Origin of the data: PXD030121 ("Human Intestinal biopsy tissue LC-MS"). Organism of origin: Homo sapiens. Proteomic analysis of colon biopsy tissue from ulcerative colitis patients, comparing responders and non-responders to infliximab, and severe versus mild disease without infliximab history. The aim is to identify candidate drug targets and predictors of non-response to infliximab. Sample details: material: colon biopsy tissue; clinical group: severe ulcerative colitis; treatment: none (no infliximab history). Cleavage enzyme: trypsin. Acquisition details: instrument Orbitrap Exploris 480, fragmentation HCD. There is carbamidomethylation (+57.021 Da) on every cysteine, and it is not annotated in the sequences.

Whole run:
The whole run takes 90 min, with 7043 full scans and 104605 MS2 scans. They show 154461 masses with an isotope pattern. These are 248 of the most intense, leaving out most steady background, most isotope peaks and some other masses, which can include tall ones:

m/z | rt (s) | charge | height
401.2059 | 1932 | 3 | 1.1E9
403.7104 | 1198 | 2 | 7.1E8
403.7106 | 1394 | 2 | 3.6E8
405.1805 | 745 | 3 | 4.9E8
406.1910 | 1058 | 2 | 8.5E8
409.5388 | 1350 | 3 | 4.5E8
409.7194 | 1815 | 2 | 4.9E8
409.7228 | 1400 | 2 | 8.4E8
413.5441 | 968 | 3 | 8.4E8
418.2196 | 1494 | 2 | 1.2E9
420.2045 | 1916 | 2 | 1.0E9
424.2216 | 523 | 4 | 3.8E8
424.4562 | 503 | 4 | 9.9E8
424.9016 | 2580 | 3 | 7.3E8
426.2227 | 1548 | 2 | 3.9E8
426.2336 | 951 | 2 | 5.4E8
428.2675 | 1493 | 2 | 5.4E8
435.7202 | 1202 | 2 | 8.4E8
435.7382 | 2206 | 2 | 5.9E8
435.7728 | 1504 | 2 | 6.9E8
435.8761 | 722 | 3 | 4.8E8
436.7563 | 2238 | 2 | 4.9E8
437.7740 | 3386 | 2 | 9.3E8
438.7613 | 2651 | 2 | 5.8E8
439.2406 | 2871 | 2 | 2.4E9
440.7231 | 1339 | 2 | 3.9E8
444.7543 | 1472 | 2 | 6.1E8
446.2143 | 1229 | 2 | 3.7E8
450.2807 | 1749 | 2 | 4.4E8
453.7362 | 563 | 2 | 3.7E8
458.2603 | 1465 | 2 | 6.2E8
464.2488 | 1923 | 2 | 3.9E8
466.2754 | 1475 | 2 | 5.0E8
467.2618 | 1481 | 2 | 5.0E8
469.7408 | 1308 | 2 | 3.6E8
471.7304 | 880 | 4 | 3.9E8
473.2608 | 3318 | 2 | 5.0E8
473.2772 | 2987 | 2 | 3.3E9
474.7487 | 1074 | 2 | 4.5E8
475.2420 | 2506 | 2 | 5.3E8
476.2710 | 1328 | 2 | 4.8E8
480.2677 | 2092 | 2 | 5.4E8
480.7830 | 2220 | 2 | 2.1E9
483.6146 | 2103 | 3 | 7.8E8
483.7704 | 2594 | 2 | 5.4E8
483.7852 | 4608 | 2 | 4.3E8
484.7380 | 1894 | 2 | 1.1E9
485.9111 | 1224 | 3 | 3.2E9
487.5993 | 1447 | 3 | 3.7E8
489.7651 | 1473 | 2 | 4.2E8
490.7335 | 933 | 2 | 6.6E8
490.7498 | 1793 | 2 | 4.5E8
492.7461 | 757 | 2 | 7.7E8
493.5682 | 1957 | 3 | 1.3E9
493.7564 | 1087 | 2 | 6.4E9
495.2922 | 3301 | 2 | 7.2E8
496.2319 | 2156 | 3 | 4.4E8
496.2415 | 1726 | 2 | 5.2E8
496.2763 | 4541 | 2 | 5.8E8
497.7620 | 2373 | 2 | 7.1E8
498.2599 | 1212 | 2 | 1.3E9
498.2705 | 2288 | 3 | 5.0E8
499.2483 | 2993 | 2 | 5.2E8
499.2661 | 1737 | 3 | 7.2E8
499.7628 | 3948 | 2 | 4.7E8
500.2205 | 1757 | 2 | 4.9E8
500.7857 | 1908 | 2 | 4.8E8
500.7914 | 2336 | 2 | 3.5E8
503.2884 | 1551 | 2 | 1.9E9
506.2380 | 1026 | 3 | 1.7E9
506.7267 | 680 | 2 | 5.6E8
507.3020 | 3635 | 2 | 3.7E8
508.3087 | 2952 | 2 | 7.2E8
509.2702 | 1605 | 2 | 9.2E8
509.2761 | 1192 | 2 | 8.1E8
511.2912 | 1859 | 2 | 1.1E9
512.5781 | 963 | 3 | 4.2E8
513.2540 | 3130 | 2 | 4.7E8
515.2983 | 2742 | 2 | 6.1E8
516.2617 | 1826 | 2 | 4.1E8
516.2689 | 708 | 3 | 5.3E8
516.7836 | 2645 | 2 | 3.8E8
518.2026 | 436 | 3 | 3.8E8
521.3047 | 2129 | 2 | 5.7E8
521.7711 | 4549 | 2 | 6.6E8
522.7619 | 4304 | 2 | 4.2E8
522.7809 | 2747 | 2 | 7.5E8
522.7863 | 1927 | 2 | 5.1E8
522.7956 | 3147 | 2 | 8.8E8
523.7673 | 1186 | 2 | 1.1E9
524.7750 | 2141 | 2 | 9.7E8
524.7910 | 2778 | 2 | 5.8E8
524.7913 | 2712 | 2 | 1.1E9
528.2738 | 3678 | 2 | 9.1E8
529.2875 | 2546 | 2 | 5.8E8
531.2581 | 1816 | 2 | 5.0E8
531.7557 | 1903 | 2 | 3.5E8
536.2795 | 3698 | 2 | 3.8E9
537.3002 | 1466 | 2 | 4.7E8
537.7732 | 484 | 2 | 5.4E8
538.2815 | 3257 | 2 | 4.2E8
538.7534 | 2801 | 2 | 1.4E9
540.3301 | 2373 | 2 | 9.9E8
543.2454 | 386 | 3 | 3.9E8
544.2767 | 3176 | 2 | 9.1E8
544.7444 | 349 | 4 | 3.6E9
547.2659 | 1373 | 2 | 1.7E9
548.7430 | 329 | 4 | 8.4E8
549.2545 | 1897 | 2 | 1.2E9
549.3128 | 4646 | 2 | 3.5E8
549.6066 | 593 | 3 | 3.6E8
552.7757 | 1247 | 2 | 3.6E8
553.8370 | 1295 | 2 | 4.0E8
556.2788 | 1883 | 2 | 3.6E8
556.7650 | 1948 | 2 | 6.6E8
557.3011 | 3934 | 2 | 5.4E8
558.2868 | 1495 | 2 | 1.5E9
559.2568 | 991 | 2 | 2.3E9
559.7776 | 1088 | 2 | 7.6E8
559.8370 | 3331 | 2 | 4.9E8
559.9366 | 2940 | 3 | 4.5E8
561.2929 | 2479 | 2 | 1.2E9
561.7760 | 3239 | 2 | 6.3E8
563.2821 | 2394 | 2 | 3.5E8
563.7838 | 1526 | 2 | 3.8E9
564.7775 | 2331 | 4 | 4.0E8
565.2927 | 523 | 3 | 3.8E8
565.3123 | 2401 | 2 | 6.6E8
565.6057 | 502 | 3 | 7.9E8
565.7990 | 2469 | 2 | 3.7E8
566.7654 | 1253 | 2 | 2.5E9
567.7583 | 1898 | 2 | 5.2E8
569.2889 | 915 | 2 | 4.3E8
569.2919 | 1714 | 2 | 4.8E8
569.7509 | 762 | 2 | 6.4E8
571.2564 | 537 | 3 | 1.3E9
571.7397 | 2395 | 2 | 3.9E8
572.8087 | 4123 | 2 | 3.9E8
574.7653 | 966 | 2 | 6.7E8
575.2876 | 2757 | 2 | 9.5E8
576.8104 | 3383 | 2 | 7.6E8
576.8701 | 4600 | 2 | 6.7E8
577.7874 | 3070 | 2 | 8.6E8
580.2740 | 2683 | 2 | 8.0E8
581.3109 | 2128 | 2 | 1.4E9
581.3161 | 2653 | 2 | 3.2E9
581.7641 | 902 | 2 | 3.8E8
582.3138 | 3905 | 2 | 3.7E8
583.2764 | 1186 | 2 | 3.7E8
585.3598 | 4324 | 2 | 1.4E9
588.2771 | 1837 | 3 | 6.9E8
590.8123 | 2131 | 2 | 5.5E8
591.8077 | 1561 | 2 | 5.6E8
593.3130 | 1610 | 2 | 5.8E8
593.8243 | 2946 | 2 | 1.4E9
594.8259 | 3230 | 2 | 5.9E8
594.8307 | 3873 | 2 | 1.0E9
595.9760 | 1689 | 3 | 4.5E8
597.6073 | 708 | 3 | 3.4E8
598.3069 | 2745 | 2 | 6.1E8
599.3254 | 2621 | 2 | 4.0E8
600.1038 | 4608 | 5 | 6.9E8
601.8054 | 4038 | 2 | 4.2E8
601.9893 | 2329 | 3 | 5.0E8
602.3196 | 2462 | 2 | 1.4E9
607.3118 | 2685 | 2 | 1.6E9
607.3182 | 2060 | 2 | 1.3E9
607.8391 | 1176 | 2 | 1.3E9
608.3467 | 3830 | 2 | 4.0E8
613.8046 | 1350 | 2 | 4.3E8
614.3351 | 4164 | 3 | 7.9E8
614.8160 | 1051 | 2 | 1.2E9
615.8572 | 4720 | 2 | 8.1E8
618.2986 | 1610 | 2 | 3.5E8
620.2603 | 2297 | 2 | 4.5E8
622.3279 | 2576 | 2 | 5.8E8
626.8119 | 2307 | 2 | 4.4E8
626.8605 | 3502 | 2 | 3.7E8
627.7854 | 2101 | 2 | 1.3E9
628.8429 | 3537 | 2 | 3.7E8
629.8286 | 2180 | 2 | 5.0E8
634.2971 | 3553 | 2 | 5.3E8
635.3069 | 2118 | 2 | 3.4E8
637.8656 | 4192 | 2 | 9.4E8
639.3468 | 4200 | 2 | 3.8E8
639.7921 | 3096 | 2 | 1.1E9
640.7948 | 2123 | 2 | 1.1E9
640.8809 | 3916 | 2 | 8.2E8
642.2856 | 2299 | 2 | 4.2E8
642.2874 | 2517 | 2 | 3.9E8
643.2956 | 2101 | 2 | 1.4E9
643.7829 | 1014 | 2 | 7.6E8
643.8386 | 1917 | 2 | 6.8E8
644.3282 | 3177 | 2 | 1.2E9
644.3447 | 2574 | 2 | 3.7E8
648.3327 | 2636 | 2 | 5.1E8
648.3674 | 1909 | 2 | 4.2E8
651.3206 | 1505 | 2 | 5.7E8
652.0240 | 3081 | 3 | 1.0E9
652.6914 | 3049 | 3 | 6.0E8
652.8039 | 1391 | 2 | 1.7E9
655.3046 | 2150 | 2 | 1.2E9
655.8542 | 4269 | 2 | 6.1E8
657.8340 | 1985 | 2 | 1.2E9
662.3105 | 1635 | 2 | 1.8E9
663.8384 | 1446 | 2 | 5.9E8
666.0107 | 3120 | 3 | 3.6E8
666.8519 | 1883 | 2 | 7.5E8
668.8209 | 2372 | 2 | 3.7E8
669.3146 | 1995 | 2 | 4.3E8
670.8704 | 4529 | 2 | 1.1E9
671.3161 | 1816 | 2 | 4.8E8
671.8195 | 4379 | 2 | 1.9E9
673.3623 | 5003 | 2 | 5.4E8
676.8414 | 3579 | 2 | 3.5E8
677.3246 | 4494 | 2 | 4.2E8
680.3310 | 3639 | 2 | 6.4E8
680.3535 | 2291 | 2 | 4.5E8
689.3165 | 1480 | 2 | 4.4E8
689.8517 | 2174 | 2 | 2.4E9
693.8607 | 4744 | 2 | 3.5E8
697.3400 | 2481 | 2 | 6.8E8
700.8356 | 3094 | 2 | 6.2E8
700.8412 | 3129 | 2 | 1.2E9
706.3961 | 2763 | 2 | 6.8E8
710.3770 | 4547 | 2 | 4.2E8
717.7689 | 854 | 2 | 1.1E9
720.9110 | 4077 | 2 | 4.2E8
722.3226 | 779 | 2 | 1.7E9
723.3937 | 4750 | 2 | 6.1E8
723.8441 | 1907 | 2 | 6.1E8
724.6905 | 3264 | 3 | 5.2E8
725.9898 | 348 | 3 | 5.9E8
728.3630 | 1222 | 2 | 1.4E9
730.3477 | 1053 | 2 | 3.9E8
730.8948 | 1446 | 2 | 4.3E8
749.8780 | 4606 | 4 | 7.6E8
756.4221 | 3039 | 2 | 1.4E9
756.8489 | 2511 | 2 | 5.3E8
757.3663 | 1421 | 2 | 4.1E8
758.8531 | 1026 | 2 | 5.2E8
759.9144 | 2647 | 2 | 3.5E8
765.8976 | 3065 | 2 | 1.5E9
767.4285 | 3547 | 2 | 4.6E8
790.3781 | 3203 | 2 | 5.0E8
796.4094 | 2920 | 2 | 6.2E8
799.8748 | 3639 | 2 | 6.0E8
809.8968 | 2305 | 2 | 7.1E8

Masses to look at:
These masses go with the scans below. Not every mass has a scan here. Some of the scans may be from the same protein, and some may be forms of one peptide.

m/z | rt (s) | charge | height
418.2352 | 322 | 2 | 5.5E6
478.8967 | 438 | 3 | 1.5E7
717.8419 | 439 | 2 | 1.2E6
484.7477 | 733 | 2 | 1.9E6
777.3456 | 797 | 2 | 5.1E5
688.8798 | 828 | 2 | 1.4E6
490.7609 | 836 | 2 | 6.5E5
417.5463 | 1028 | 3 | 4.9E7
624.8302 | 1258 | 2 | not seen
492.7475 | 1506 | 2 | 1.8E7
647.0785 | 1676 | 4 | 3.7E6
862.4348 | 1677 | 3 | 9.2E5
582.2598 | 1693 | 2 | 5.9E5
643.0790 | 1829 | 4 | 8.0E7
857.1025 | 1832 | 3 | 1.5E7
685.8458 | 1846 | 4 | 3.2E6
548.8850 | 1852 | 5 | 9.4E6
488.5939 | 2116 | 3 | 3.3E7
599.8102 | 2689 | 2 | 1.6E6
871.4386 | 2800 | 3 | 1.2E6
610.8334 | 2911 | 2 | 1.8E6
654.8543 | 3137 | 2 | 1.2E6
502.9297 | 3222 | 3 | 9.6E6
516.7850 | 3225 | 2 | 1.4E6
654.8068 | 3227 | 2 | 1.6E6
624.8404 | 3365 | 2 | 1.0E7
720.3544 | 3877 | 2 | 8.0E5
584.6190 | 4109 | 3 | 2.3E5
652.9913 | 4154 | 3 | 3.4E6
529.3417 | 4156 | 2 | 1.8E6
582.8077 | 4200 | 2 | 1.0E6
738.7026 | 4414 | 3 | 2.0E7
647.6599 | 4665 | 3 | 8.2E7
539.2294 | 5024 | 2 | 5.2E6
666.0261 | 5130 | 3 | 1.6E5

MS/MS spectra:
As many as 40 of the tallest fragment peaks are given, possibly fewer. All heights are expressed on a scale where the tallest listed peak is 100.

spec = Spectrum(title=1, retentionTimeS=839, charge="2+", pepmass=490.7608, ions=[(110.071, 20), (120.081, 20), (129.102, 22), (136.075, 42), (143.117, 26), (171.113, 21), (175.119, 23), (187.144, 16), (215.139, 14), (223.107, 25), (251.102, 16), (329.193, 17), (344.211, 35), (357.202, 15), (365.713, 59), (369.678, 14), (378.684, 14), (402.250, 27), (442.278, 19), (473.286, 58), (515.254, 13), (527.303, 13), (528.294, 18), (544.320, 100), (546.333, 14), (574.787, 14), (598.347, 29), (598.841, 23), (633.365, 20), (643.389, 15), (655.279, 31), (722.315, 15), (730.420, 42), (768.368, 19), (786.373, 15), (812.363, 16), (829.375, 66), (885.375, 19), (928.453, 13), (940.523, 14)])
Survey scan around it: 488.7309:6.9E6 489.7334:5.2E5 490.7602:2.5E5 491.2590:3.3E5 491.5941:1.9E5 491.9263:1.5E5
Annotated peaks: y1 +R (175.119), y4 +LK[+43.0058]S (546.333), y5 +S (633.365), y6 +P (730.420), y6²⁺ (365.713), b2 +YS (251.102), y6-NH3²⁺ (357.202), a2 (223.107), Imm-Y (136.075)
Peptide: YSPSLK[+43.0058]SR
Est. probability: 0.90
Source protein: Immunoglobulin heavy variable 2-5 (IGHV2-5, P01817)

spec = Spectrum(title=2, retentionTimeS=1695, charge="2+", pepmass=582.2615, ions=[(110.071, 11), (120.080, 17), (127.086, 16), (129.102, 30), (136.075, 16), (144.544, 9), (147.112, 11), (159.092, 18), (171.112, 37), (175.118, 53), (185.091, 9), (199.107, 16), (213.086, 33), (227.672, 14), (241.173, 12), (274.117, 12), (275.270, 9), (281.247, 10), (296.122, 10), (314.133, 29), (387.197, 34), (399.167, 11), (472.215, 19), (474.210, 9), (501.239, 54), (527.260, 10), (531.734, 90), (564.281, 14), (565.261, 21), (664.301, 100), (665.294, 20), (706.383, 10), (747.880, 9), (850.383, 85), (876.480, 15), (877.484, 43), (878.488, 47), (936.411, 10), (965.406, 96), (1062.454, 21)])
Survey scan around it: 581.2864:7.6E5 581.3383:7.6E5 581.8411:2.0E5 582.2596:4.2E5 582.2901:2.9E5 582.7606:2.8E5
Annotated peaks: y1 +R (175.118), y3 +PD (387.197), y4 +N (501.239), y5 +Y (664.301), y6 +W (850.383), y7 +D (965.406), y8 +P (1062.454), y8²⁺ (531.734), b2 +TP (199.107), b3 +D (314.133), b3-H2O (296.122), a2 (171.112), int. PD-CO (185.091), int. PD (213.086), int. PDW (399.167), Imm-Y (136.075), Imm-W (159.092)
Peptide: TPDWYNPDR
Est. probability: 0.99
Source protein: Lymphocyte antigen 75 (LY75, O60449)

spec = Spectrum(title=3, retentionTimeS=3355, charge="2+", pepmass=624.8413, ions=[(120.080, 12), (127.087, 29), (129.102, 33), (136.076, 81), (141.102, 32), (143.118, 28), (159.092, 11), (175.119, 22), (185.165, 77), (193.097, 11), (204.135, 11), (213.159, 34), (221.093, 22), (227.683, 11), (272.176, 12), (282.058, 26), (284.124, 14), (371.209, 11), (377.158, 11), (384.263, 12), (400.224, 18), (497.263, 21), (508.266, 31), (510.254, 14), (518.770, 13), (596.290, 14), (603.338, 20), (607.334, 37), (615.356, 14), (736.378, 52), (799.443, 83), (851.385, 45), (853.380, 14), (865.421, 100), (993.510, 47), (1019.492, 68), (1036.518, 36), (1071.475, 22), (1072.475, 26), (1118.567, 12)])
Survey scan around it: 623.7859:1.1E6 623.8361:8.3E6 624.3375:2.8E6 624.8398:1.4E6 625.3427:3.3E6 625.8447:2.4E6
Annotated peaks: y1 +R (175.119), y3 +FW (508.266), y4 +V (607.334), y5 +E (736.378), y6 +E (865.421), y7 +K[+43.0058] (1036.518), y7²⁺ (518.770), b2 +LV (213.159), b3 +K[+43.0058] (384.263), b6²⁺ +EEV (371.209), y7-NH3 (1019.492), y7-NH3²⁺ (510.254), y8-NH3 (1118.567), a2 (185.165), Imm-F (120.080), Imm-W (159.092)
Peptide: LVK[+43.0058]EEVFWR
Est. probability: 0.90
Source protein: Synapse-associated protein 1 (SYAP1, Q96A49)

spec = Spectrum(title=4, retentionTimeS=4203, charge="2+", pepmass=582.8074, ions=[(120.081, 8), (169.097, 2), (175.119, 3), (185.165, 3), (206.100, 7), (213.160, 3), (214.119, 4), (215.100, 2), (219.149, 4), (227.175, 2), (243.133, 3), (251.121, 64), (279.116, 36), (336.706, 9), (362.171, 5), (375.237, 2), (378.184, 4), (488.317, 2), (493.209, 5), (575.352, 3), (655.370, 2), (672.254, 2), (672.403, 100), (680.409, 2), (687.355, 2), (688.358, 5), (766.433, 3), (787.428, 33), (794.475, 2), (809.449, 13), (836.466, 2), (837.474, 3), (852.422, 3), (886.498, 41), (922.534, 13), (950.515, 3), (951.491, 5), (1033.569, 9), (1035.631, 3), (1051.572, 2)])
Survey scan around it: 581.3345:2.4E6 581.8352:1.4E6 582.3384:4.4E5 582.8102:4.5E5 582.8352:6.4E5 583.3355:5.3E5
Annotated peaks: y1 +R (175.119), y3 +TV (375.237), y4 +L (488.317), y5 +S (575.352), y6 +P (672.403), y6²⁺ (336.706), y7 +D (787.428), y8 +V (886.498), y9 +F (1033.569), b2 +MF (279.116), b3 +V (378.184), b4 +D (493.209), y6-NH3 (655.370), a2 (251.121), int. VD (215.100), int. FVD (362.171), Imm-F (120.081)
Peptide: MFVDPSLTVR
Est. probability: 0.99
Source protein: Anterior gradient protein 2 homolog (AGR2, O95994) (or a close relative)

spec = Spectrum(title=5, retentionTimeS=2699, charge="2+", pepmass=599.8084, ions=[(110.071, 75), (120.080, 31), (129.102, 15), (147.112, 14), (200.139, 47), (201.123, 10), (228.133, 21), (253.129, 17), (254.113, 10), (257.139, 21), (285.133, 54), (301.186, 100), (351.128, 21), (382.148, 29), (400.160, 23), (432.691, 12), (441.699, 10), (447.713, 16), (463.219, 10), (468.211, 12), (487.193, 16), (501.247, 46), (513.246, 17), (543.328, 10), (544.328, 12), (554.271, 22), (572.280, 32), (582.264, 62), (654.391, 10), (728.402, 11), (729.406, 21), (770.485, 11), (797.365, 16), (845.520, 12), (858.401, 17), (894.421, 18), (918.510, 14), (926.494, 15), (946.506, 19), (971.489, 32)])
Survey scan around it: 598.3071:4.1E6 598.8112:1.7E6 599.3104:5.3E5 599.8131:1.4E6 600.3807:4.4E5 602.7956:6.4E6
Annotated peaks: y1 +K (147.112), y4 +PPC (501.247), y7 +DEL (858.401), y8 +I (971.489), b2 +NI (228.133), y1-H2O (129.102), a2 (200.139)
Peptide: NIIDELPPCK
Est. probability: 0.80
Source protein: Synaptophysin-like protein 1 (SYPL1, Q16563), if the peptide is right

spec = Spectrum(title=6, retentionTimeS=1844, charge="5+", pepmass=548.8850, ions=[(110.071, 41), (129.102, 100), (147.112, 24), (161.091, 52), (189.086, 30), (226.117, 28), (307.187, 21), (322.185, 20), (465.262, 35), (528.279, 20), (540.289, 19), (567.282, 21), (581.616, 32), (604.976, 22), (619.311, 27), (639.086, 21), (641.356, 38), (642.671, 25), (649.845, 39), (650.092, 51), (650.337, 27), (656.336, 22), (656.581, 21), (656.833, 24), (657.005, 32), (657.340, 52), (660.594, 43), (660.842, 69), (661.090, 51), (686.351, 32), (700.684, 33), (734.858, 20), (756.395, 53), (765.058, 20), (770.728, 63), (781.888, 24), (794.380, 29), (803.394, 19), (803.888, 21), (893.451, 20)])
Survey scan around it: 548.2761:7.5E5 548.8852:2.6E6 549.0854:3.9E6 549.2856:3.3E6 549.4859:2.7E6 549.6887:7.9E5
Annotated peaks: -
Peptide: no confident match

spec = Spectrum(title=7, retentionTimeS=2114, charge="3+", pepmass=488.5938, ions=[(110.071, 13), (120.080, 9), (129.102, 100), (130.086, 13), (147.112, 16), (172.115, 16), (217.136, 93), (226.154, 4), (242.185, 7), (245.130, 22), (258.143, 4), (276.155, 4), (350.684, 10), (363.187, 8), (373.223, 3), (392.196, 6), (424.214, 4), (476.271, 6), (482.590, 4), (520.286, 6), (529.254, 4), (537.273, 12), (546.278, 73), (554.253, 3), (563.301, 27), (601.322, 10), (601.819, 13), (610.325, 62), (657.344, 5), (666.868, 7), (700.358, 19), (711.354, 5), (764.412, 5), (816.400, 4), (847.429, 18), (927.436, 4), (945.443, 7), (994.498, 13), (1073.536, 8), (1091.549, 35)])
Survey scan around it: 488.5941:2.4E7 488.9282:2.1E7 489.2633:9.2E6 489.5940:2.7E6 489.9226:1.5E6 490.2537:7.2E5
Annotated peaks: y1 +K (147.112), y2 +E (276.155), y3 +S (363.187), y4 +L (476.271), y5 +S (563.301), y6 +H (700.358), y6²⁺ (350.684), y7 +F (847.429), y7²⁺ (424.214), y8 +F (994.498), y9 +P (1091.549), y9²⁺ (546.278), y10²⁺ +K (610.325), y11²⁺ +I (666.868), b2 +MI (245.130), b3 +K (373.223), b6 +PFF (764.412), y1-H2O (129.102), y1-NH3 (130.086), y2-H2O (258.143), y9-H2O (1073.536), y9-H2O²⁺ (537.273), y10-H2O²⁺ (601.322), a2 (217.136), precursor-H2O³⁺ (482.590), int. KP (226.154), int. IK (242.185), int. PFF (392.196), int. PFFH (529.254), Imm-H (110.071), Imm-F (120.080), y10-H2O²⁺ M+1 (601.819)
Peptide: MIKPFFHSLSEK
Est. probability: 0.99
Source protein: Thioredoxin (TXN, P10599)

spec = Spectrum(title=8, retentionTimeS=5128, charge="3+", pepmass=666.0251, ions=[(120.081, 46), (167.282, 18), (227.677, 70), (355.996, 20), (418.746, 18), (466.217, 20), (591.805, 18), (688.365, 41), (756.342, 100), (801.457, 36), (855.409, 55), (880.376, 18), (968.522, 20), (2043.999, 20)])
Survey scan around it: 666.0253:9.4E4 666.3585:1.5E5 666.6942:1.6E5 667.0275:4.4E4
Annotated peaks: y6 (756.342), y7 +V (855.409), b6 (688.365), b7 +L (801.457), Imm-F (120.081)
Peptide: LAEQFVLLNLVYETTDK
Est. probability: 0.90
Source protein: Anterior gradient protein 2 homolog (AGR2, O95994)

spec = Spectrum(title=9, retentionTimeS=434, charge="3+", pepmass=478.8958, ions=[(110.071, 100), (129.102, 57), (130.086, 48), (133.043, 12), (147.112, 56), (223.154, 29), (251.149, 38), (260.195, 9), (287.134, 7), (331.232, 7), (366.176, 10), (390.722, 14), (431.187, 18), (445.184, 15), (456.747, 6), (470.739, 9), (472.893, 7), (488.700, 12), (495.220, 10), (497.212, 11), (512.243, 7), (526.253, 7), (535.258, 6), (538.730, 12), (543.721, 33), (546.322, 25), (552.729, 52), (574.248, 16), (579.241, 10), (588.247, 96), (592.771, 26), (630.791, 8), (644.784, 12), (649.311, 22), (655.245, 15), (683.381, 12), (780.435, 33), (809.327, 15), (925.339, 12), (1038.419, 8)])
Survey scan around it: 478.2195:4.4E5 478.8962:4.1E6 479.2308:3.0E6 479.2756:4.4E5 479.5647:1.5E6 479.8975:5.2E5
Annotated peaks: y1 +K (147.112), y2 +L (260.195), y3 +A (331.232), y5 +SQ (546.322), y6 +H (683.381), y7 +P (780.435), y7²⁺ (390.722), y8²⁺ +C (470.739), y9²⁺ +E (535.258), y10²⁺ +D (592.771), y11²⁺ +L (649.311), b2 +HL (251.149), b3 +D (366.176), b4 +E (495.220), b5 +C (655.245), b7²⁺ +PH (445.184), b8²⁺ +S (488.700), b9²⁺ +Q (552.729), b10²⁺ +A (588.247), b11²⁺ +L (644.784), y1-H2O (129.102), y1-NH3 (130.086), y9-H2O²⁺ (526.253), b9-H2O²⁺ (543.721), b10-H2O²⁺ (579.241), a2 (223.154), precursor-H2O³⁺ (472.893), int. SQA (287.134), Imm-H (110.071), Imm-C(cam) (133.043)
Peptide: HLDECPHSQALK
Est. probability: 0.99
Source protein: Anterior gradient protein 2 homolog (AGR2, O95994)

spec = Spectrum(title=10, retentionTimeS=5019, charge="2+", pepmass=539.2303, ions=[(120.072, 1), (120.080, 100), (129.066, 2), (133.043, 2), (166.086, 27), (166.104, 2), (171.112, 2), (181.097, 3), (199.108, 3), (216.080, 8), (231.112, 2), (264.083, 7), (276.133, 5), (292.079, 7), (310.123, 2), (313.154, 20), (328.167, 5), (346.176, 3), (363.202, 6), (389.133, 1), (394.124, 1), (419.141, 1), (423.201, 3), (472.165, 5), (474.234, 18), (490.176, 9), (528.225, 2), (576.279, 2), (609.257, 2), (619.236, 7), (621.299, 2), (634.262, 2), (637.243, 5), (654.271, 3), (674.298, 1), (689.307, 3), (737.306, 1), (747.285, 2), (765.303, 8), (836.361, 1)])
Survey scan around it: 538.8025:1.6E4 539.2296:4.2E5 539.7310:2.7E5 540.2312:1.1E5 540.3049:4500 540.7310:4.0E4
Annotated peaks: y1 +F (166.086), y2 +F (313.154), b2 +CM (292.079), b3 +P (389.133), b4 +T (490.176), b5 +F (637.243), b6 +Q (765.303), y3-H2O (423.201), b4-H2O (472.165), b5-H2O (619.236), b6-H2O (747.285), a1 (133.043), a2 (264.083), a6 (737.306), int. PT-CO (171.112), int. PT-H2O (181.097), int. PT (199.108), int. FQ (276.133), int. PTF-H2O (328.167), int. PTF (346.176), int. PTFQ (474.234), int. PTFQF (621.299), Imm-F (120.080)
Peptide: CMPTFQFF
Est. probability: 0.99
Source protein: Thioredoxin (TXN, P10599)

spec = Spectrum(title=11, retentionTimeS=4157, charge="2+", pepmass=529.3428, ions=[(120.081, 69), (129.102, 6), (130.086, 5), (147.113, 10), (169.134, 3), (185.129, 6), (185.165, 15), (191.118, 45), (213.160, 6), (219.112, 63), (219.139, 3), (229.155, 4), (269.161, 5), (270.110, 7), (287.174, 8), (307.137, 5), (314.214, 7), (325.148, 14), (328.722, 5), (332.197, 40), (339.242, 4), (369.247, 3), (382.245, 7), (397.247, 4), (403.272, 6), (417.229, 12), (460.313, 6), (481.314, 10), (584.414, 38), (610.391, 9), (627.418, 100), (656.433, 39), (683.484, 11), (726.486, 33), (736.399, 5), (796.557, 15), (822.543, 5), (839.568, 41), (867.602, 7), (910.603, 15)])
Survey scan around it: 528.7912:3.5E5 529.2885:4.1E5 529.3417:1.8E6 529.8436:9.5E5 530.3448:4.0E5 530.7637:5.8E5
Annotated peaks: y1 +K (147.113), y5 (627.418), y5²⁺ (314.214), y6 +V (726.486), y7 +L (839.568), y8 +A (910.603), b2 +FA (219.112), b3 +L (332.197), y1-H2O (129.102), y1-NH3 (130.086), y2-NH3 (229.155), y5-NH3 (610.391), y7-NH3 (822.543), a2 (191.118), int. AL (185.129), int. LV-CO (185.165), int. LV (213.160), int. PK[+43.0058] (269.161), int. PK[+43.0058]L (382.245), int. LVPK[+43.0058] (481.314), Imm-F (120.081)
Peptide: FALVPK[+43.0058]LVK
Est. probability: 0.90
Source protein: Synapse-associated protein 1 (SYAP1, Q96A49)

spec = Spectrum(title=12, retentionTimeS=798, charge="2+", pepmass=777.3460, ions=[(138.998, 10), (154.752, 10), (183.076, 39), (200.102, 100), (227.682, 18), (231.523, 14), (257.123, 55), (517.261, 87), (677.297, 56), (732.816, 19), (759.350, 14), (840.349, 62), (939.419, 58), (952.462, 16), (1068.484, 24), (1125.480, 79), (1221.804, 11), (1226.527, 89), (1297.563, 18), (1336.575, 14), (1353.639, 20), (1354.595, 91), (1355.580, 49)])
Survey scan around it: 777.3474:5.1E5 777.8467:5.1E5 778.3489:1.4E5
Annotated peaks: y5 (517.261), y6 +C (677.297), y7 +Y (840.349), y8 +V (939.419), y10 +GE (1125.480), y11 +T (1226.527), y12 +A (1297.563), y13 +G (1354.595), b2 +AQ (200.102), b3 +G (257.123), y13-H2O (1336.575), y14-H2O²⁺ (732.816), b2-NH3 (183.076)
Peptide: AQGATGEVYCPSGEK
Est. probability: 0.99
Source protein: Probable E3 ubiquitin-protein ligase IRF2BPL (IRF2BPL, Q9H1B7)

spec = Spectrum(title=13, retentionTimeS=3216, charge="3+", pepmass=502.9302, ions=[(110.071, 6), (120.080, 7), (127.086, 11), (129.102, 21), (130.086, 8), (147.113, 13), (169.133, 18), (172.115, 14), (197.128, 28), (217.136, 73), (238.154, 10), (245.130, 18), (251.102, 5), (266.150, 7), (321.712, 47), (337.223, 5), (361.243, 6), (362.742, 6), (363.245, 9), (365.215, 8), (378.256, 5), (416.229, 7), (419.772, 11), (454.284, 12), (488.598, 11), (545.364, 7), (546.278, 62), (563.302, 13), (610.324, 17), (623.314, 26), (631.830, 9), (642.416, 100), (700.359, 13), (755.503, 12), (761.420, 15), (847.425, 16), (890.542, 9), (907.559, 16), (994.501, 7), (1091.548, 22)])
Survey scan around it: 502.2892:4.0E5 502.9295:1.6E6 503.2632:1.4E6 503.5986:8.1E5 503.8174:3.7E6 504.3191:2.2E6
Relative to scan 7, this peptide measures about 43.01 Da heavier. Shared peaks include that scan's b2, y1, y5, y6, y7, y8, y9 and y9²⁺. Shifted by that mass, divided by the ion's charge: that scan's b3 to 416.229, y10²⁺ to 631.830.
Annotated peaks: y1 +K (147.113), y5 (563.302), y6 +H (700.359), y7 +F (847.425), y8 +F (994.501), y9 +P (1091.548), y9²⁺ (546.278), y10²⁺ +K[+43.0058] (631.830), b2 +MI (245.130), b3 +K[+43.0058] (416.229), y1-H2O (129.102), y1-NH3 (130.086), y10-NH3²⁺ (623.314), a2 (217.136), Imm-H (110.071), Imm-F (120.080)
Peptide: MIK[+43.0058]PFFHSLSEK
Est. probability: 0.90
Source protein: Thioredoxin (TXN, P10599)

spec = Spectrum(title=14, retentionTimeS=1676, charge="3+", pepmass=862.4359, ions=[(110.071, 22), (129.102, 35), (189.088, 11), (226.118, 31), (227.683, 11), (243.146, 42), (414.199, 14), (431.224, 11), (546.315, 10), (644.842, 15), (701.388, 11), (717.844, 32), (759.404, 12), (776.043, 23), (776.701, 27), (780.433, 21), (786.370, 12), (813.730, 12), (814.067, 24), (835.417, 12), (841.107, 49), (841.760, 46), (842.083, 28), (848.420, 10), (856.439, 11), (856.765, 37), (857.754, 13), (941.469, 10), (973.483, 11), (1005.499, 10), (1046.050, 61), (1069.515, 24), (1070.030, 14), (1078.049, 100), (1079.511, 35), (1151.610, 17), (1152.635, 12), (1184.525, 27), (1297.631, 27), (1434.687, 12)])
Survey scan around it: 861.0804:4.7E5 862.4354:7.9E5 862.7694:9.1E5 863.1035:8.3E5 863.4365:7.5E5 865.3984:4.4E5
Annotated peaks: y5 (546.315), y7 +PH (780.433), y9 +EC (1069.515), y10 +D (1184.525), y11 +L (1297.631), y12 +H (1434.687), y12²⁺ (717.844), y13²⁺ +H (786.370), y18²⁺ (1078.049), b2 +TS (189.088), b4 +NK (431.224), b10 (1151.610), b11²⁺ +H (644.842), b12²⁺ +L (701.388), y1-H2O (129.102), y18-CH4SO²⁺ (1046.050), b4-NH3 (414.199), precursor-CH4SO³⁺ (841.107), precursor-H2O³⁺ (856.439), precursor-NH3³⁺ (856.765), int. NK (243.146), Imm-H (110.071)
Peptide: TSNKPLM[+15.9949]IIHHLDECPHSQALK
Est. probability: 0.90
Source protein: Anterior gradient protein 2 homolog (AGR2, O95994)

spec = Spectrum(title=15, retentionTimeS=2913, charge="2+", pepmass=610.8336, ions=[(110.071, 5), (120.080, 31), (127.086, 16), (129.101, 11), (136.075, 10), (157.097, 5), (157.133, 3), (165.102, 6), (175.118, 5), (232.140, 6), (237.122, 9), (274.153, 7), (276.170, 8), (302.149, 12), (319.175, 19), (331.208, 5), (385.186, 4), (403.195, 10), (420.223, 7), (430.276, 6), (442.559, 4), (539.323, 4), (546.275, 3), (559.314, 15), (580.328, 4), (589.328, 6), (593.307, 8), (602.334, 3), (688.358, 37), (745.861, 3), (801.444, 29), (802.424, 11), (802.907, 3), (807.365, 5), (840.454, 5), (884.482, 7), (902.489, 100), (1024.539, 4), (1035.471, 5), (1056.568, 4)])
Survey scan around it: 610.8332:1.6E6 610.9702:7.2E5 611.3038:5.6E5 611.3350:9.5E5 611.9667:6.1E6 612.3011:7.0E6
Annotated peaks: y1 +R (175.118), y2 +G (232.140), y3 +V (331.208), y4 +V (430.276), y5 +E (559.314), y6 +E (688.358), y7 +I (801.444), y8 +T (902.489), b2 +FK[+43.0058] (319.175), b3 +T (420.223), y8-H2O (884.482), y9-NH3 (1056.568), b2-NH3 (302.149), b3-NH3 (403.195), int. VG-CO (129.101), int. VG (157.097), Imm-F (120.080)
Peptide: FK[+43.0058]TIEEVVGR
Est. probability: 0.90
Source protein: Aldehyde dehydrogenase, mitochondrial (ALDH2, P05091)

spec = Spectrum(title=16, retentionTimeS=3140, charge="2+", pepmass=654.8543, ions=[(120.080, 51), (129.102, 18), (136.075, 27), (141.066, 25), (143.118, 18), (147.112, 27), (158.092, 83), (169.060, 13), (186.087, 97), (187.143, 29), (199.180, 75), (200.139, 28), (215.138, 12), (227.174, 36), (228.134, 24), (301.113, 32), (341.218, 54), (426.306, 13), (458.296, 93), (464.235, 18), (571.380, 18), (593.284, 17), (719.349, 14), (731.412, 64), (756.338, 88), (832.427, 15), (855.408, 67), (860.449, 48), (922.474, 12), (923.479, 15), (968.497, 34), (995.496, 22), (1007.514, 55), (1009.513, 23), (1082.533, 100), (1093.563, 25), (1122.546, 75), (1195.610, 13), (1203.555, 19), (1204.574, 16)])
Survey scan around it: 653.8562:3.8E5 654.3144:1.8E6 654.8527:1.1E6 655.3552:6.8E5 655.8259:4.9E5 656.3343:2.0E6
Annotated peaks: y1 +K (147.112), y4 +TTD (464.235), y5 +E (593.284), y6 +Y (756.338), y7 +V (855.408), y8 +L (968.497), y9 +N (1082.533), y10 +L (1195.610), b2 +LL (227.174), b3 +N (341.218), y1-H2O (129.102), a2 (199.180), Imm-Y (136.075)
Peptide: LLNLVYETTDK
Est. probability: 0.99
Source protein: Anterior gradient protein 2 homolog (AGR2, O95994)

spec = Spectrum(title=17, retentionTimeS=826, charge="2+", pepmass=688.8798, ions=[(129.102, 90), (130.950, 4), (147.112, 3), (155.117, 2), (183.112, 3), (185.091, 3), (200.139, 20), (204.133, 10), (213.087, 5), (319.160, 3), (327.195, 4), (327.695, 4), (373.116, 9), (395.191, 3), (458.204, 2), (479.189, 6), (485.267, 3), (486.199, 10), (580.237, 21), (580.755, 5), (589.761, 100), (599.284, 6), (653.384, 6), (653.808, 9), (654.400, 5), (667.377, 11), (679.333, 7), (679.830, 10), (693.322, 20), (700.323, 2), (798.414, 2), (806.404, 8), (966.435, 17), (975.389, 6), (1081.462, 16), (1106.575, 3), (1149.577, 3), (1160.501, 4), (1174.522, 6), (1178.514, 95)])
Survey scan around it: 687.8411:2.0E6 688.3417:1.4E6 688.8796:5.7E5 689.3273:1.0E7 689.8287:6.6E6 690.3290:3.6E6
Annotated peaks: y1 +K (147.112), y9 (1149.577), y1-H2O (129.102)
Peptide: KVFAENK[+43.0058]EIQK
Est. probability: 0.20
Other candidates: KVFAENKEIQK[+43.0058] 0.10
Localization is not certain.
Source protein: Anterior gradient protein 2 homolog (AGR2, O95994), if the peptide is right

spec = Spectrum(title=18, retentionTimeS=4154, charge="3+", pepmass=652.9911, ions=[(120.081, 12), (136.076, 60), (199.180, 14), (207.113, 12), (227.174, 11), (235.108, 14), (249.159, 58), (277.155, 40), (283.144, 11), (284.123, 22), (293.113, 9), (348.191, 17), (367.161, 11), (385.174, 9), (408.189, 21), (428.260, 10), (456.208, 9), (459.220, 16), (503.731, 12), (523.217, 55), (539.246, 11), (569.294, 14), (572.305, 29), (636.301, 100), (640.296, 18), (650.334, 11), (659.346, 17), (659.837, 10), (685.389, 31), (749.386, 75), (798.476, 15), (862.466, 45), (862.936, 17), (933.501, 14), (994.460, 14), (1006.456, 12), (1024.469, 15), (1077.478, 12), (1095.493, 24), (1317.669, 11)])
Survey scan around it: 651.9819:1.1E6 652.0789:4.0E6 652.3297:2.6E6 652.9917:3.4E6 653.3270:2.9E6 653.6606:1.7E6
Annotated peaks: y3 +NM[+15.9949]K (408.189), y4 +D (523.217), y5 +L (636.301), y6 +L (749.386), y7 +L (862.466), y8 +A (933.501), y12 (1317.669), y12²⁺ (659.346), b2 +LY (277.155), b3 +A (348.191), b5 +YE (640.296), b9 (1024.469), b10 +A (1095.493), y4-CH4SO (459.220), y5-CH4SO (572.305), y6-CH4SO (685.389), y12-H2O²⁺ (650.334), b9-H2O (1006.456), b10-H2O (1077.478), a2 (249.159), int. LL-CO (199.180), int. YA-CO (207.113), int. LL (227.174), int. YA (235.108), int. PAD (284.123), int. YE (293.113), int. PADT (385.174), int. PADTA (456.208), int. PADTAL (569.294), Imm-Y (136.076)
Peptide: LYAYEPADTALLLDNM[+15.9949]K
Est. probability: 0.99
Source protein: Anterior gradient protein 2 homolog (AGR2, O95994)

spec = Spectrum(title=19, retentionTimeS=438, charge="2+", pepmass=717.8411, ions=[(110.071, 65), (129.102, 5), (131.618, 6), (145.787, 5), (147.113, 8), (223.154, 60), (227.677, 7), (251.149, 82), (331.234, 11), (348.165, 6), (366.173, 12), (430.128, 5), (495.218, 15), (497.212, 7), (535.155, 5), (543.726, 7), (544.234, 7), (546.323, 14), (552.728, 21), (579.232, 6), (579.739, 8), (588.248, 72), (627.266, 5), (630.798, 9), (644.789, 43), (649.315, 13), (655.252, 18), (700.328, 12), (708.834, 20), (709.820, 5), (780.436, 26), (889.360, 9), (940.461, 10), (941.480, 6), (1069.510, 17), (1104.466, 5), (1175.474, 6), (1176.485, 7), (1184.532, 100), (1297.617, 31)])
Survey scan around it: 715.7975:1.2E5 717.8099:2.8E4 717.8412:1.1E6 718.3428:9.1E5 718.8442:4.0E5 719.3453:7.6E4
Same neutral mass as scan 9, at another charge and at about the same time. Recurring here: that scan's b9²⁺, b10²⁺, b11²⁺, y1, y3, y5, y7 and y11²⁺.
Annotated peaks: y1 +K (147.113), y3 +AL (331.234), y5 +SQ (546.323), y7 +PH (780.436), y8 +C (940.461), y9 +E (1069.510), y10 +D (1184.532), y11 +L (1297.617), y11²⁺ (649.315), b2 +HL (251.149), b3 +D (366.173), b4 +E (495.218), b5 +C (655.252), b7 +PH (889.360), b9²⁺ +SQ (552.728), b10 +A (1175.474), b10²⁺ (588.248), b11²⁺ +L (644.789), y1-H2O (129.102), b3-H2O (348.165), b9-H2O²⁺ (543.726), b10-NH3²⁺ (579.739), a2 (223.154), precursor-H2O²⁺ (708.834), Imm-H (110.071), b10 M+1 (1176.485)
Peptide: HLDECPHSQALK
Est. probability: 0.99
Source protein: Anterior gradient protein 2 homolog (AGR2, O95994)

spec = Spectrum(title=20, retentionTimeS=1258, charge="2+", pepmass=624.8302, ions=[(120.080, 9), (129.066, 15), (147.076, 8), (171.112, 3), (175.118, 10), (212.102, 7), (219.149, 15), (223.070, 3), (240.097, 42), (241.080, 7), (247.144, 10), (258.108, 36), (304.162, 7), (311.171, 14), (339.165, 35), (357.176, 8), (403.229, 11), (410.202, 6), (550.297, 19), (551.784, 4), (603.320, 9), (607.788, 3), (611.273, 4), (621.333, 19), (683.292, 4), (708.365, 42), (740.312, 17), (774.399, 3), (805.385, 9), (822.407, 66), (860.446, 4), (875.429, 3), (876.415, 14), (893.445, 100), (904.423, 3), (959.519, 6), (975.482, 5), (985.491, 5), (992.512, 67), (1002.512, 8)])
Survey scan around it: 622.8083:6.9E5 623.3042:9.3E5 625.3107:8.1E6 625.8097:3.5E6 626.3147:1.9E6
Annotated peaks: y3 +QQK (403.229), y5 +AE (603.320), y6 +K[+43.0058] (774.399), y8 +VE (1002.512), b2 +FV (247.144), b9²⁺ (551.784), y8-NH3 (985.491), a2 (219.149), Imm-F (120.080)
Peptide: FVVEK[+43.0058]AEQQK
Est. probability: 0.30
Source protein: Prohibitin 1 (PHB1, P35232), if the peptide is right

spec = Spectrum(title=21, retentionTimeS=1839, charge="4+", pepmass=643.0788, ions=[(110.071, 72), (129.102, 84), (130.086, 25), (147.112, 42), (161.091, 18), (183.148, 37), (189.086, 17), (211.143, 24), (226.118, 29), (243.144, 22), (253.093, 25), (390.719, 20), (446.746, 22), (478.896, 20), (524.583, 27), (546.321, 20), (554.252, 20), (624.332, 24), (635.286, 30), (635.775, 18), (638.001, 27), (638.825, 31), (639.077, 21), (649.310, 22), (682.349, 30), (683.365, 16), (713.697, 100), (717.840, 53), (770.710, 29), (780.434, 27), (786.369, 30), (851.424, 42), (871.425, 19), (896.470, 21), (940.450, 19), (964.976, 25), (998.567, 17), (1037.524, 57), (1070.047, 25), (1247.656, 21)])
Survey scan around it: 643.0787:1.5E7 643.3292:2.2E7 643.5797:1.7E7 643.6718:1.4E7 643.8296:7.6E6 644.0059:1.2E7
Relative to scan 14, this peptide measures about 16.00 Da lighter. The peaks in common include that scan's b2, y5, y7, y12²⁺ and y13²⁺. Shifted by that mass, divided by the ion's charge: that scan's y18²⁺ to 1070.047.
Annotated peaks: y1 +K (147.112), y5 (546.321), y7 +PH (780.434), y7²⁺ (390.719), y11²⁺ (649.310), y12²⁺ +H (717.840), y12³⁺ (478.896), y13²⁺ +H (786.369), y13³⁺ (524.583), y16²⁺ +MII (964.976), y18²⁺ +PL (1070.047), y18³⁺ (713.697), b2 +TS (189.086), b9 (998.567), b20³⁺ (770.710), y1-H2O (129.102), y1-NH3 (130.086), b6-NH3 (624.332), a2 (161.091), precursor-NH3⁴⁺ (638.825), int. PL-CO (183.148), int. PL (211.143), int. NK (243.144), Imm-H (110.071), precursor-NH3⁴⁺ M+1 (639.077)
Peptide: TSNKPLMIIHHLDECPHSQALK
Est. probability: 0.99
Source protein: Anterior gradient protein 2 homolog (AGR2, O95994)
Looks chimeric with: HDTSLKPISVSYNPATAK (3+, m/z 643.67): b2 (253.093), b5 (554.252), b6 (682.349), y8 (851.424), y10 (1037.524), y12 (1247.656)

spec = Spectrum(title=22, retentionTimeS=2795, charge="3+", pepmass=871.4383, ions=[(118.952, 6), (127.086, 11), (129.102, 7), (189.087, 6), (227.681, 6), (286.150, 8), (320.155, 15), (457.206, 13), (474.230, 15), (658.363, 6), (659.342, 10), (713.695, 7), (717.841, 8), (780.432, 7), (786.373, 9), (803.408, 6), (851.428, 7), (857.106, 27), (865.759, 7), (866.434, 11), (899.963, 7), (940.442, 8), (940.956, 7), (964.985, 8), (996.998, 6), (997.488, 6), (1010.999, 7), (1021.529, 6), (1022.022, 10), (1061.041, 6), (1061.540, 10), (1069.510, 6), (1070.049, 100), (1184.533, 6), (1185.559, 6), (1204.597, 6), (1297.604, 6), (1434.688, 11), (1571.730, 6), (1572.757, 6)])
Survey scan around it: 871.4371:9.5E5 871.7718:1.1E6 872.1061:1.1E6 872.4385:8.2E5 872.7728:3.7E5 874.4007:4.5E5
Annotated peaks: y7 (780.432), y9 +EC (1069.510), y10 +D (1184.533), y11 +L (1297.604), y12 +H (1434.688), y12²⁺ (717.841), y13 +H (1571.730), y13²⁺ (786.373), y16²⁺ +MII (964.985), y17²⁺ +L (1021.529), y18²⁺ +P (1070.049), b2 +TS (189.087), b4 +NK[+43.0058] (474.230), b5²⁺ +P (286.150), b11²⁺ (658.363), y1-H2O (129.102), y18-H2O²⁺ (1061.041), y18-NH3²⁺ (1061.540), b4-NH3 (457.206), precursor-NH3³⁺ (865.759), y17²⁺ M+1 (1022.022)
Peptide: TSNK[+43.0058]PLMIIHHLDECPHSQALK
Est. probability: 0.40
Source protein: Anterior gradient protein 2 homolog (AGR2, O95994), if the peptide is right

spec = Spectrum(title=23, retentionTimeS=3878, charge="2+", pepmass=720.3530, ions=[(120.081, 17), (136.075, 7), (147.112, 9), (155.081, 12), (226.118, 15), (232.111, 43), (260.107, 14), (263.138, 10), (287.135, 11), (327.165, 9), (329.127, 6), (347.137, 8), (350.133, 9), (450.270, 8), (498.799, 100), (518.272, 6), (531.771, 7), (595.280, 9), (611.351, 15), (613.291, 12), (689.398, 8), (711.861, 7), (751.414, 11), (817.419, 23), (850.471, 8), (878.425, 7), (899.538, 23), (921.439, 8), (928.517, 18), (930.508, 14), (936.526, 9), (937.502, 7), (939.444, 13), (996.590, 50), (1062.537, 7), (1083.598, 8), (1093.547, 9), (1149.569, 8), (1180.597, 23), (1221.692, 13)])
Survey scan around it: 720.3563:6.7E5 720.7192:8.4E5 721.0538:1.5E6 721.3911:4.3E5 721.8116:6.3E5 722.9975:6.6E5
Annotated peaks: y1 +K (147.112), y4 +GQW (518.272), y7 +GEL (817.419), y8 +L (930.508), y10 +SY (1180.597), b2 +CV (260.107), b3 +S (347.137), b3-H2O (329.127), a2 (232.111), Imm-Y (136.075)
Peptide: CVSYLGELGQWK
Est. probability: 0.99
Source protein: Lymphocyte antigen 75 (LY75, O60449)

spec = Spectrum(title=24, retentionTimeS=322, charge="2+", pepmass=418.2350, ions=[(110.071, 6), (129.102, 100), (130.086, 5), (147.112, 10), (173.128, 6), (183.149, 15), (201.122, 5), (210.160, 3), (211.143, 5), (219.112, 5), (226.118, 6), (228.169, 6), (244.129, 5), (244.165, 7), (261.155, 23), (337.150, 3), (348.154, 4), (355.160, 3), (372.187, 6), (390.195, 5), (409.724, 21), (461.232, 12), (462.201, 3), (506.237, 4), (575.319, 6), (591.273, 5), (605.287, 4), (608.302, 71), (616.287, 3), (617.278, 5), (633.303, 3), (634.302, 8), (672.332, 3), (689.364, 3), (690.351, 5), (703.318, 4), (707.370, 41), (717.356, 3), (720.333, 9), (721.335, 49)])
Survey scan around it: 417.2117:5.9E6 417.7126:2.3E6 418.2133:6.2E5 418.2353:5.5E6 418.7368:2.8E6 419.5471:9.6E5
Annotated peaks: y1 +K (147.112), y2 +N (261.155), y3 +E (390.195), y4 +A (461.232), y5 +F (608.302), y6 +V (707.370), b2 +KV (228.169), b5 +FAE (575.319), b6 +N (689.364), y1-H2O (129.102), y1-NH3 (130.086), y2-NH3 (244.129), y3-H2O (372.187), y5-NH3 (591.273), y6-NH3 (690.351), b2-H2O (210.160), b2-NH3 (211.143), b6-NH3 (672.332), precursor-NH3²⁺ (409.724), int. FA (219.112), int. FAE (348.154)
Peptide: KVFAENK
Est. probability: 0.99
Source protein: Anterior gradient protein 2 homolog (AGR2, O95994)

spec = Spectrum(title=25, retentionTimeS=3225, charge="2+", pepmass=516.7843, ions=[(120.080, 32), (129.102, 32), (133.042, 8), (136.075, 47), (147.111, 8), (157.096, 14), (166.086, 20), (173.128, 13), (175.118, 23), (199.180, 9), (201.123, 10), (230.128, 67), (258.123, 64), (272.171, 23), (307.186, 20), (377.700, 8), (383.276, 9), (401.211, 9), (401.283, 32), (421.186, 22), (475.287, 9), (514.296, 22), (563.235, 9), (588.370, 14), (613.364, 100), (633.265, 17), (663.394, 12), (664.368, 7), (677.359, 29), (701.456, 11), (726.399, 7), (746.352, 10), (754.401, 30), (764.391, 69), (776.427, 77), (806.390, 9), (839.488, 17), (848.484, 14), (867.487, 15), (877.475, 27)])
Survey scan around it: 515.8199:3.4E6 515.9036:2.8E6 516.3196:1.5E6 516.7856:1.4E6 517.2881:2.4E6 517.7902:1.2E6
Annotated peaks: y1 +F (166.086), y7 (806.390), b3 +ILR (383.276), b7 (754.401), b7²⁺ (377.700), b8 +L (867.487), y3-H2O (421.186), a2 (199.180), a8 (839.488), Imm-F (120.080), Imm-C(cam) (133.042)
Peptide: ILRPGGCLF
Est. probability: 0.65
Source protein: Anamorsin (CIAPIN1, Q6FI81), if the peptide is right

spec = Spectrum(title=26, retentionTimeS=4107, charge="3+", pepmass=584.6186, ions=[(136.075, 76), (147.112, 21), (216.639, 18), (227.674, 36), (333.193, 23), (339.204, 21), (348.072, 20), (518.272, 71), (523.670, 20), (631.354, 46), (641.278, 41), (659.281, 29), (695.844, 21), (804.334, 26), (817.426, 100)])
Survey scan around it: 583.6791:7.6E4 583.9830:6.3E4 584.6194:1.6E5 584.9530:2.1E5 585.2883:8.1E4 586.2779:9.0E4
Against scan 23, this peptide measures about 312.14 Da heavier. Shared peaks include that scan's y1, y4 and y7. Shifted by that mass: that scan's b3 to 659.281 (b6 here).
Annotated peaks: y1 +K (147.112), y2 +W (333.193), y4 +GQ (518.272), y5 +L (631.354), y7 +GE (817.426), b6 (659.281), b6-H2O (641.278), b7-H2O (804.334), Imm-Y (136.075)
Peptide: TPNCVSYLGELGQWK
Est. probability: 0.90
Source protein: Lymphocyte antigen 75 (LY75, O60449)

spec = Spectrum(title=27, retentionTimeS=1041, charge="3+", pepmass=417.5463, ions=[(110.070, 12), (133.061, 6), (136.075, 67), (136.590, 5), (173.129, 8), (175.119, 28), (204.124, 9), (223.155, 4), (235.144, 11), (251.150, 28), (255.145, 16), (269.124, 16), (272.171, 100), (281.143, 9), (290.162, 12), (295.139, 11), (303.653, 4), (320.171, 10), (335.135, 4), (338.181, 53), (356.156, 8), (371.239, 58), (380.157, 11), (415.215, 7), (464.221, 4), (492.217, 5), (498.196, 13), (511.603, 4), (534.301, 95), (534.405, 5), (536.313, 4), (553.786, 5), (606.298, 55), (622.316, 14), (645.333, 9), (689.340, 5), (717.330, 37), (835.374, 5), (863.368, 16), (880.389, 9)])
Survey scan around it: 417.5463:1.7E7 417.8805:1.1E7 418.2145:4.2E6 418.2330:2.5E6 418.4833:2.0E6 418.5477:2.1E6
Annotated peaks: y1 +R (175.119), y2 +P (272.171), y2²⁺ (136.590), y3 +V (371.239), y4 +Y (534.301), b2 +HL (251.150), b3 +S (338.181), b6²⁺ +PD[-18.0106]G (295.139), b7 +Q (717.330), b8 +Y (880.389), y2-NH3 (255.145), y5-NH3 (645.333), b3-H2O (320.171), b8-NH3 (863.368), a2 (223.155), int. PD[-18.0106]GQ (380.157), Imm-H (110.070), Imm-Y (136.075)
Peptide: HLSPD[-18.0106]GQYVPR
Est. probability: 0.80
Source protein: Anterior gradient protein 2 homolog (AGR2, O95994), if the peptide is right

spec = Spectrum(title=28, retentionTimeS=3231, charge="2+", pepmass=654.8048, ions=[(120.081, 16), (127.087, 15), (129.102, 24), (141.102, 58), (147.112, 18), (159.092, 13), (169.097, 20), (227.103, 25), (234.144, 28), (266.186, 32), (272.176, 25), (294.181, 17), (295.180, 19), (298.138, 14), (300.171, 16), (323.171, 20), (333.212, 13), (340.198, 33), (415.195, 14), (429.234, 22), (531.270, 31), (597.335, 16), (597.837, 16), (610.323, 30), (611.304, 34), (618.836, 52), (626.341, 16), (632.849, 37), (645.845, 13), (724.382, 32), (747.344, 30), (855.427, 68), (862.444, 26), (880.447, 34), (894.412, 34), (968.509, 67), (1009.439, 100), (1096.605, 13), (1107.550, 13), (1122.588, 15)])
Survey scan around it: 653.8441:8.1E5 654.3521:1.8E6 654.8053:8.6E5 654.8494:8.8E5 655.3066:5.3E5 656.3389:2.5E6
Annotated peaks: y4 (531.270), y6 +SE (747.344), y7 +F (894.412), y8 +D (1009.439), b2 +IW (300.171), b3 +D (415.195), a2 (272.176), Imm-F (120.081), Imm-W (159.092)
Peptide: IWDFSEPVCR
Est. probability: 0.80
Source protein: Probable E3 ubiquitin-protein ligase IRF2BPL (IRF2BPL, Q9H1B7), if the peptide is right

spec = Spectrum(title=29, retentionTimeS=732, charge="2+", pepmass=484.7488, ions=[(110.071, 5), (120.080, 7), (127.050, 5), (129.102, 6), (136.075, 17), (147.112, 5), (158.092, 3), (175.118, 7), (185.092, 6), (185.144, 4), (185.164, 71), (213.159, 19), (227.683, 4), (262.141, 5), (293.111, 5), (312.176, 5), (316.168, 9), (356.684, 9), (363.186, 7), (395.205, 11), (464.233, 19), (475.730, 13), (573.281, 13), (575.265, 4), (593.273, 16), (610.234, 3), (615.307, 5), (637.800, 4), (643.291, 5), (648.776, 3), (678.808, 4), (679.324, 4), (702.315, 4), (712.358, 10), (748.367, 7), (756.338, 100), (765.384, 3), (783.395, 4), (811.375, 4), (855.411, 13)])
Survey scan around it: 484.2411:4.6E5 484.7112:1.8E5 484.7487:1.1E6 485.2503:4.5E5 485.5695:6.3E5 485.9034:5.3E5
Relative to scan 16, the neutral mass is about 340.21 Da lighter. Recurring here: scan 16's y1, y4, y5, y6 and y7.
Annotated peaks: y1 +K (147.112), y2 +D (262.141), y3 +T (363.186), y4 +T (464.233), y5 +E (593.273), y6 +Y (756.338), y7 +V (855.411), b2 +LV (213.159), y1-H2O (129.102), y5-H2O (575.265), a2 (185.164), int. YE (293.111), Imm-Y (136.075)
Peptide: LVYETTDK
Est. probability: 0.99
Source protein: Anterior gradient protein 2 homolog (AGR2, O95994)

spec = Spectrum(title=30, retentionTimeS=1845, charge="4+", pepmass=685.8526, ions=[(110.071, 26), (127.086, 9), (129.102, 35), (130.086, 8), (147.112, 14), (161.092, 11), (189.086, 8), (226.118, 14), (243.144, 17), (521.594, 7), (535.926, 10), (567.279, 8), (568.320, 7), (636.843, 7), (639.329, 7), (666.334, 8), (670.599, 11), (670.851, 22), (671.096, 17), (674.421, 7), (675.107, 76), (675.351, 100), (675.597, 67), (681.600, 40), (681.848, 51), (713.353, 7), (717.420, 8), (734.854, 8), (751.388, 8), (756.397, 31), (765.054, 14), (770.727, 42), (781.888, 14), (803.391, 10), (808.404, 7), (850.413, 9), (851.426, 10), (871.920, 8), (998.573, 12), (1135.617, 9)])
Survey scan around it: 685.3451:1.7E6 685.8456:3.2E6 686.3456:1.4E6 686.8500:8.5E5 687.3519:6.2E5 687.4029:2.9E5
Annotated peaks: y1 +K (147.112), y6 (717.420), y12²⁺ (734.854), y13²⁺ +H (803.391), y13³⁺ (535.926), y14²⁺ +H (871.920), y19³⁺ (770.727), y21³⁺ +NK (851.426), b2 +TS (189.086), b9 (998.573), b10 +H (1135.617), b10²⁺ (568.320), b11²⁺ +H (636.843), b21³⁺ (808.404), y1-H2O (129.102), y1-NH3 (130.086), a2 (161.092), precursor-NH3⁴⁺ (681.600), Imm-H (110.071), precursor-NH3⁴⁺ M+1 (681.848)
Peptide: TSNKPLMIIHHLDECPHSQALK[+43.0058]K
Est. probability: 0.20
Other candidates: TSNK[+43.0058]PLMIIHHLDECPHSQALKK 0.15
Localization is not certain.
Source protein: Anterior gradient protein 2 homolog (AGR2, O95994), if the peptide is right

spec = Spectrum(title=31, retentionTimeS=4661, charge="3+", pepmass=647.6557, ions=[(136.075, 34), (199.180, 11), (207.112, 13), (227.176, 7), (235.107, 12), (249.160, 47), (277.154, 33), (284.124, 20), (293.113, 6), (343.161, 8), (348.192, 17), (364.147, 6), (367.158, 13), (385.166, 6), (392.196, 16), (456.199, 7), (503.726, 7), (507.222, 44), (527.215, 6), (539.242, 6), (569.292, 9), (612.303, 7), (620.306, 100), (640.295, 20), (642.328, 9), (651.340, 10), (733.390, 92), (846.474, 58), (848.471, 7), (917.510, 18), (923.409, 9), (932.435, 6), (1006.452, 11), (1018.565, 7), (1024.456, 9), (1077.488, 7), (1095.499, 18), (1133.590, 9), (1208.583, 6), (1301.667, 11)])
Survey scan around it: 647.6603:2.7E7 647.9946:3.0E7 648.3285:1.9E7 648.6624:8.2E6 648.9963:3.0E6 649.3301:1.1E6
Against scan 18, this peptide measures about 16.01 Da lighter. The peaks in common include scan 18's b2, b3, b5, b9 and b10. Shifted by that mass: that scan's y4 to 507.222, y5 to 620.306, y6 to 733.390, y7 to 846.474, y8 to 917.510.
Annotated peaks: y3 +NMK (392.196), y4 +D (507.222), y5 +L (620.306), y6 +L (733.390), y7 +L (846.474), y8 +A (917.510), y9 +T (1018.565), y10 +D (1133.590), y12 +PA (1301.667), y12²⁺ (651.340), b2 +LY (277.154), b3 +A (348.192), b5 +YE (640.295), b8 +PAD (923.409), b9 +T (1024.456), b10 +A (1095.499), b11 +L (1208.583), b9-H2O (1006.452), b10-H2O (1077.488), a2 (249.160), a5 (612.303), int. LL-CO (199.180), int. YA-CO (207.112), int. LL (227.176), int. YA (235.107), int. PAD (284.124), int. YE (293.113), int. LDN (343.161), int. AYE (364.147), int. YAYE (527.215), int. PADTAL (569.292), Imm-Y (136.075)
Peptide: LYAYEPADTALLLDNMK
Est. probability: 0.99
Source protein: Anterior gradient protein 2 homolog (AGR2, O95994)

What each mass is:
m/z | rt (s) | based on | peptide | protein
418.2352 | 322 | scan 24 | KVFAENK | AGR2
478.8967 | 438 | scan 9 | HLDECPHSQALK | AGR2
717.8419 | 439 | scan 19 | HLDECPHSQALK | AGR2
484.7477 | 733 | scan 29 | LVYETTDK | AGR2
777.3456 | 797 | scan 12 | AQGATGEVYCPSGEK | IRF2BPL
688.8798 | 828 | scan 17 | KVFAENK[+43.0058]EIQK (only a guess) | AGR2, if the peptide is right
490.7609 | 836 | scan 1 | YSPSLK[+43.0058]SR | IGHV2-5
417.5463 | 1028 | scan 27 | HLSPD[-18.0106]GQYVPR (uncertain) | AGR2, if the peptide is right
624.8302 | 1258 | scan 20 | FVVEK[+43.0058]AEQQK (only a guess) | PHB1, if the peptide is right
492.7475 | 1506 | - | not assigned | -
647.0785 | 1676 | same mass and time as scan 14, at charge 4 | TSNKPLM[+15.9949]IIHHLDECPHSQALK | AGR2
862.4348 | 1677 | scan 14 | TSNKPLM[+15.9949]IIHHLDECPHSQALK | AGR2
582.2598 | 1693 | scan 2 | TPDWYNPDR | LY75
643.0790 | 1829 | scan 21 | TSNKPLMIIHHLDECPHSQALK | AGR2
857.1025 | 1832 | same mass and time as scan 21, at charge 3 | TSNKPLMIIHHLDECPHSQALK | AGR2
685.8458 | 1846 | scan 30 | TSNKPLMIIHHLDECPHSQALK[+43.0058]K (only a guess) | AGR2, if the peptide is right
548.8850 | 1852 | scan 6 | not assigned | -
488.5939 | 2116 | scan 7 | MIKPFFHSLSEK | TXN
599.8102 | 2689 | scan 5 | NIIDELPPCK (uncertain) | SYPL1, if the peptide is right
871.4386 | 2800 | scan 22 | TSNK[+43.0058]PLMIIHHLDECPHSQALK (only a guess) | AGR2, if the peptide is right
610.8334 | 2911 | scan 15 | FK[+43.0058]TIEEVVGR | ALDH2
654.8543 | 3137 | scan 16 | LLNLVYETTDK | AGR2
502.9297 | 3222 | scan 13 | MIK[+43.0058]PFFHSLSEK | TXN
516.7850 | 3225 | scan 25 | ILRPGGCLF (uncertain) | CIAPIN1, if the peptide is right
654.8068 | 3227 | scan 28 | IWDFSEPVCR (uncertain) | IRF2BPL, if the peptide is right
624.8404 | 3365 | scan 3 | LVK[+43.0058]EEVFWR | SYAP1
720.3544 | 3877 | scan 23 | CVSYLGELGQWK | LY75
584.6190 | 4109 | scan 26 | TPNCVSYLGELGQWK | LY75
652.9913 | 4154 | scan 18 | LYAYEPADTALLLDNM[+15.9949]K | AGR2
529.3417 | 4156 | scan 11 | FALVPK[+43.0058]LVK | SYAP1
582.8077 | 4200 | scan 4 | MFVDPSLTVR | AGR2 (or a close relative)
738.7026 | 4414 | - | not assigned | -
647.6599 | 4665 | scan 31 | LYAYEPADTALLLDNMK | AGR2
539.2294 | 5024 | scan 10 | CMPTFQFF | TXN
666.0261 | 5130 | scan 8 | LAEQFVLLNLVYETTDK | AGR2

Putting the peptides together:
- Scans 2, 23 and 26: 3 peptides of Lymphocyte antigen 75 (LY75, O60449). These scans cover residues 459-473 and 800-808 of its 1722 residues.
- Scans 3 and 11: 2 peptides of Synapse-associated protein 1 (SYAP1, Q96A49). These scans cover residues 186-200 of its 352 residues.
- Scans 4, 8, 9, 14, 16, 18, 19, 21, 24, 29 and 31: 8 peptides of Anterior gradient protein 2 homolog (AGR2, O95994). These scans cover residues 67-95, 100-116, 129-138 and 149-165 of its 175 residues. 1 of the peptides could also come from a close relative. Scans 17, 22, 27 and 30 may belong here too.
- Scans 7, 10 and 13: 2 peptides of Thioredoxin (TXN, P10599). These scans cover residues 37-48 and 73-80 of its 105 residues.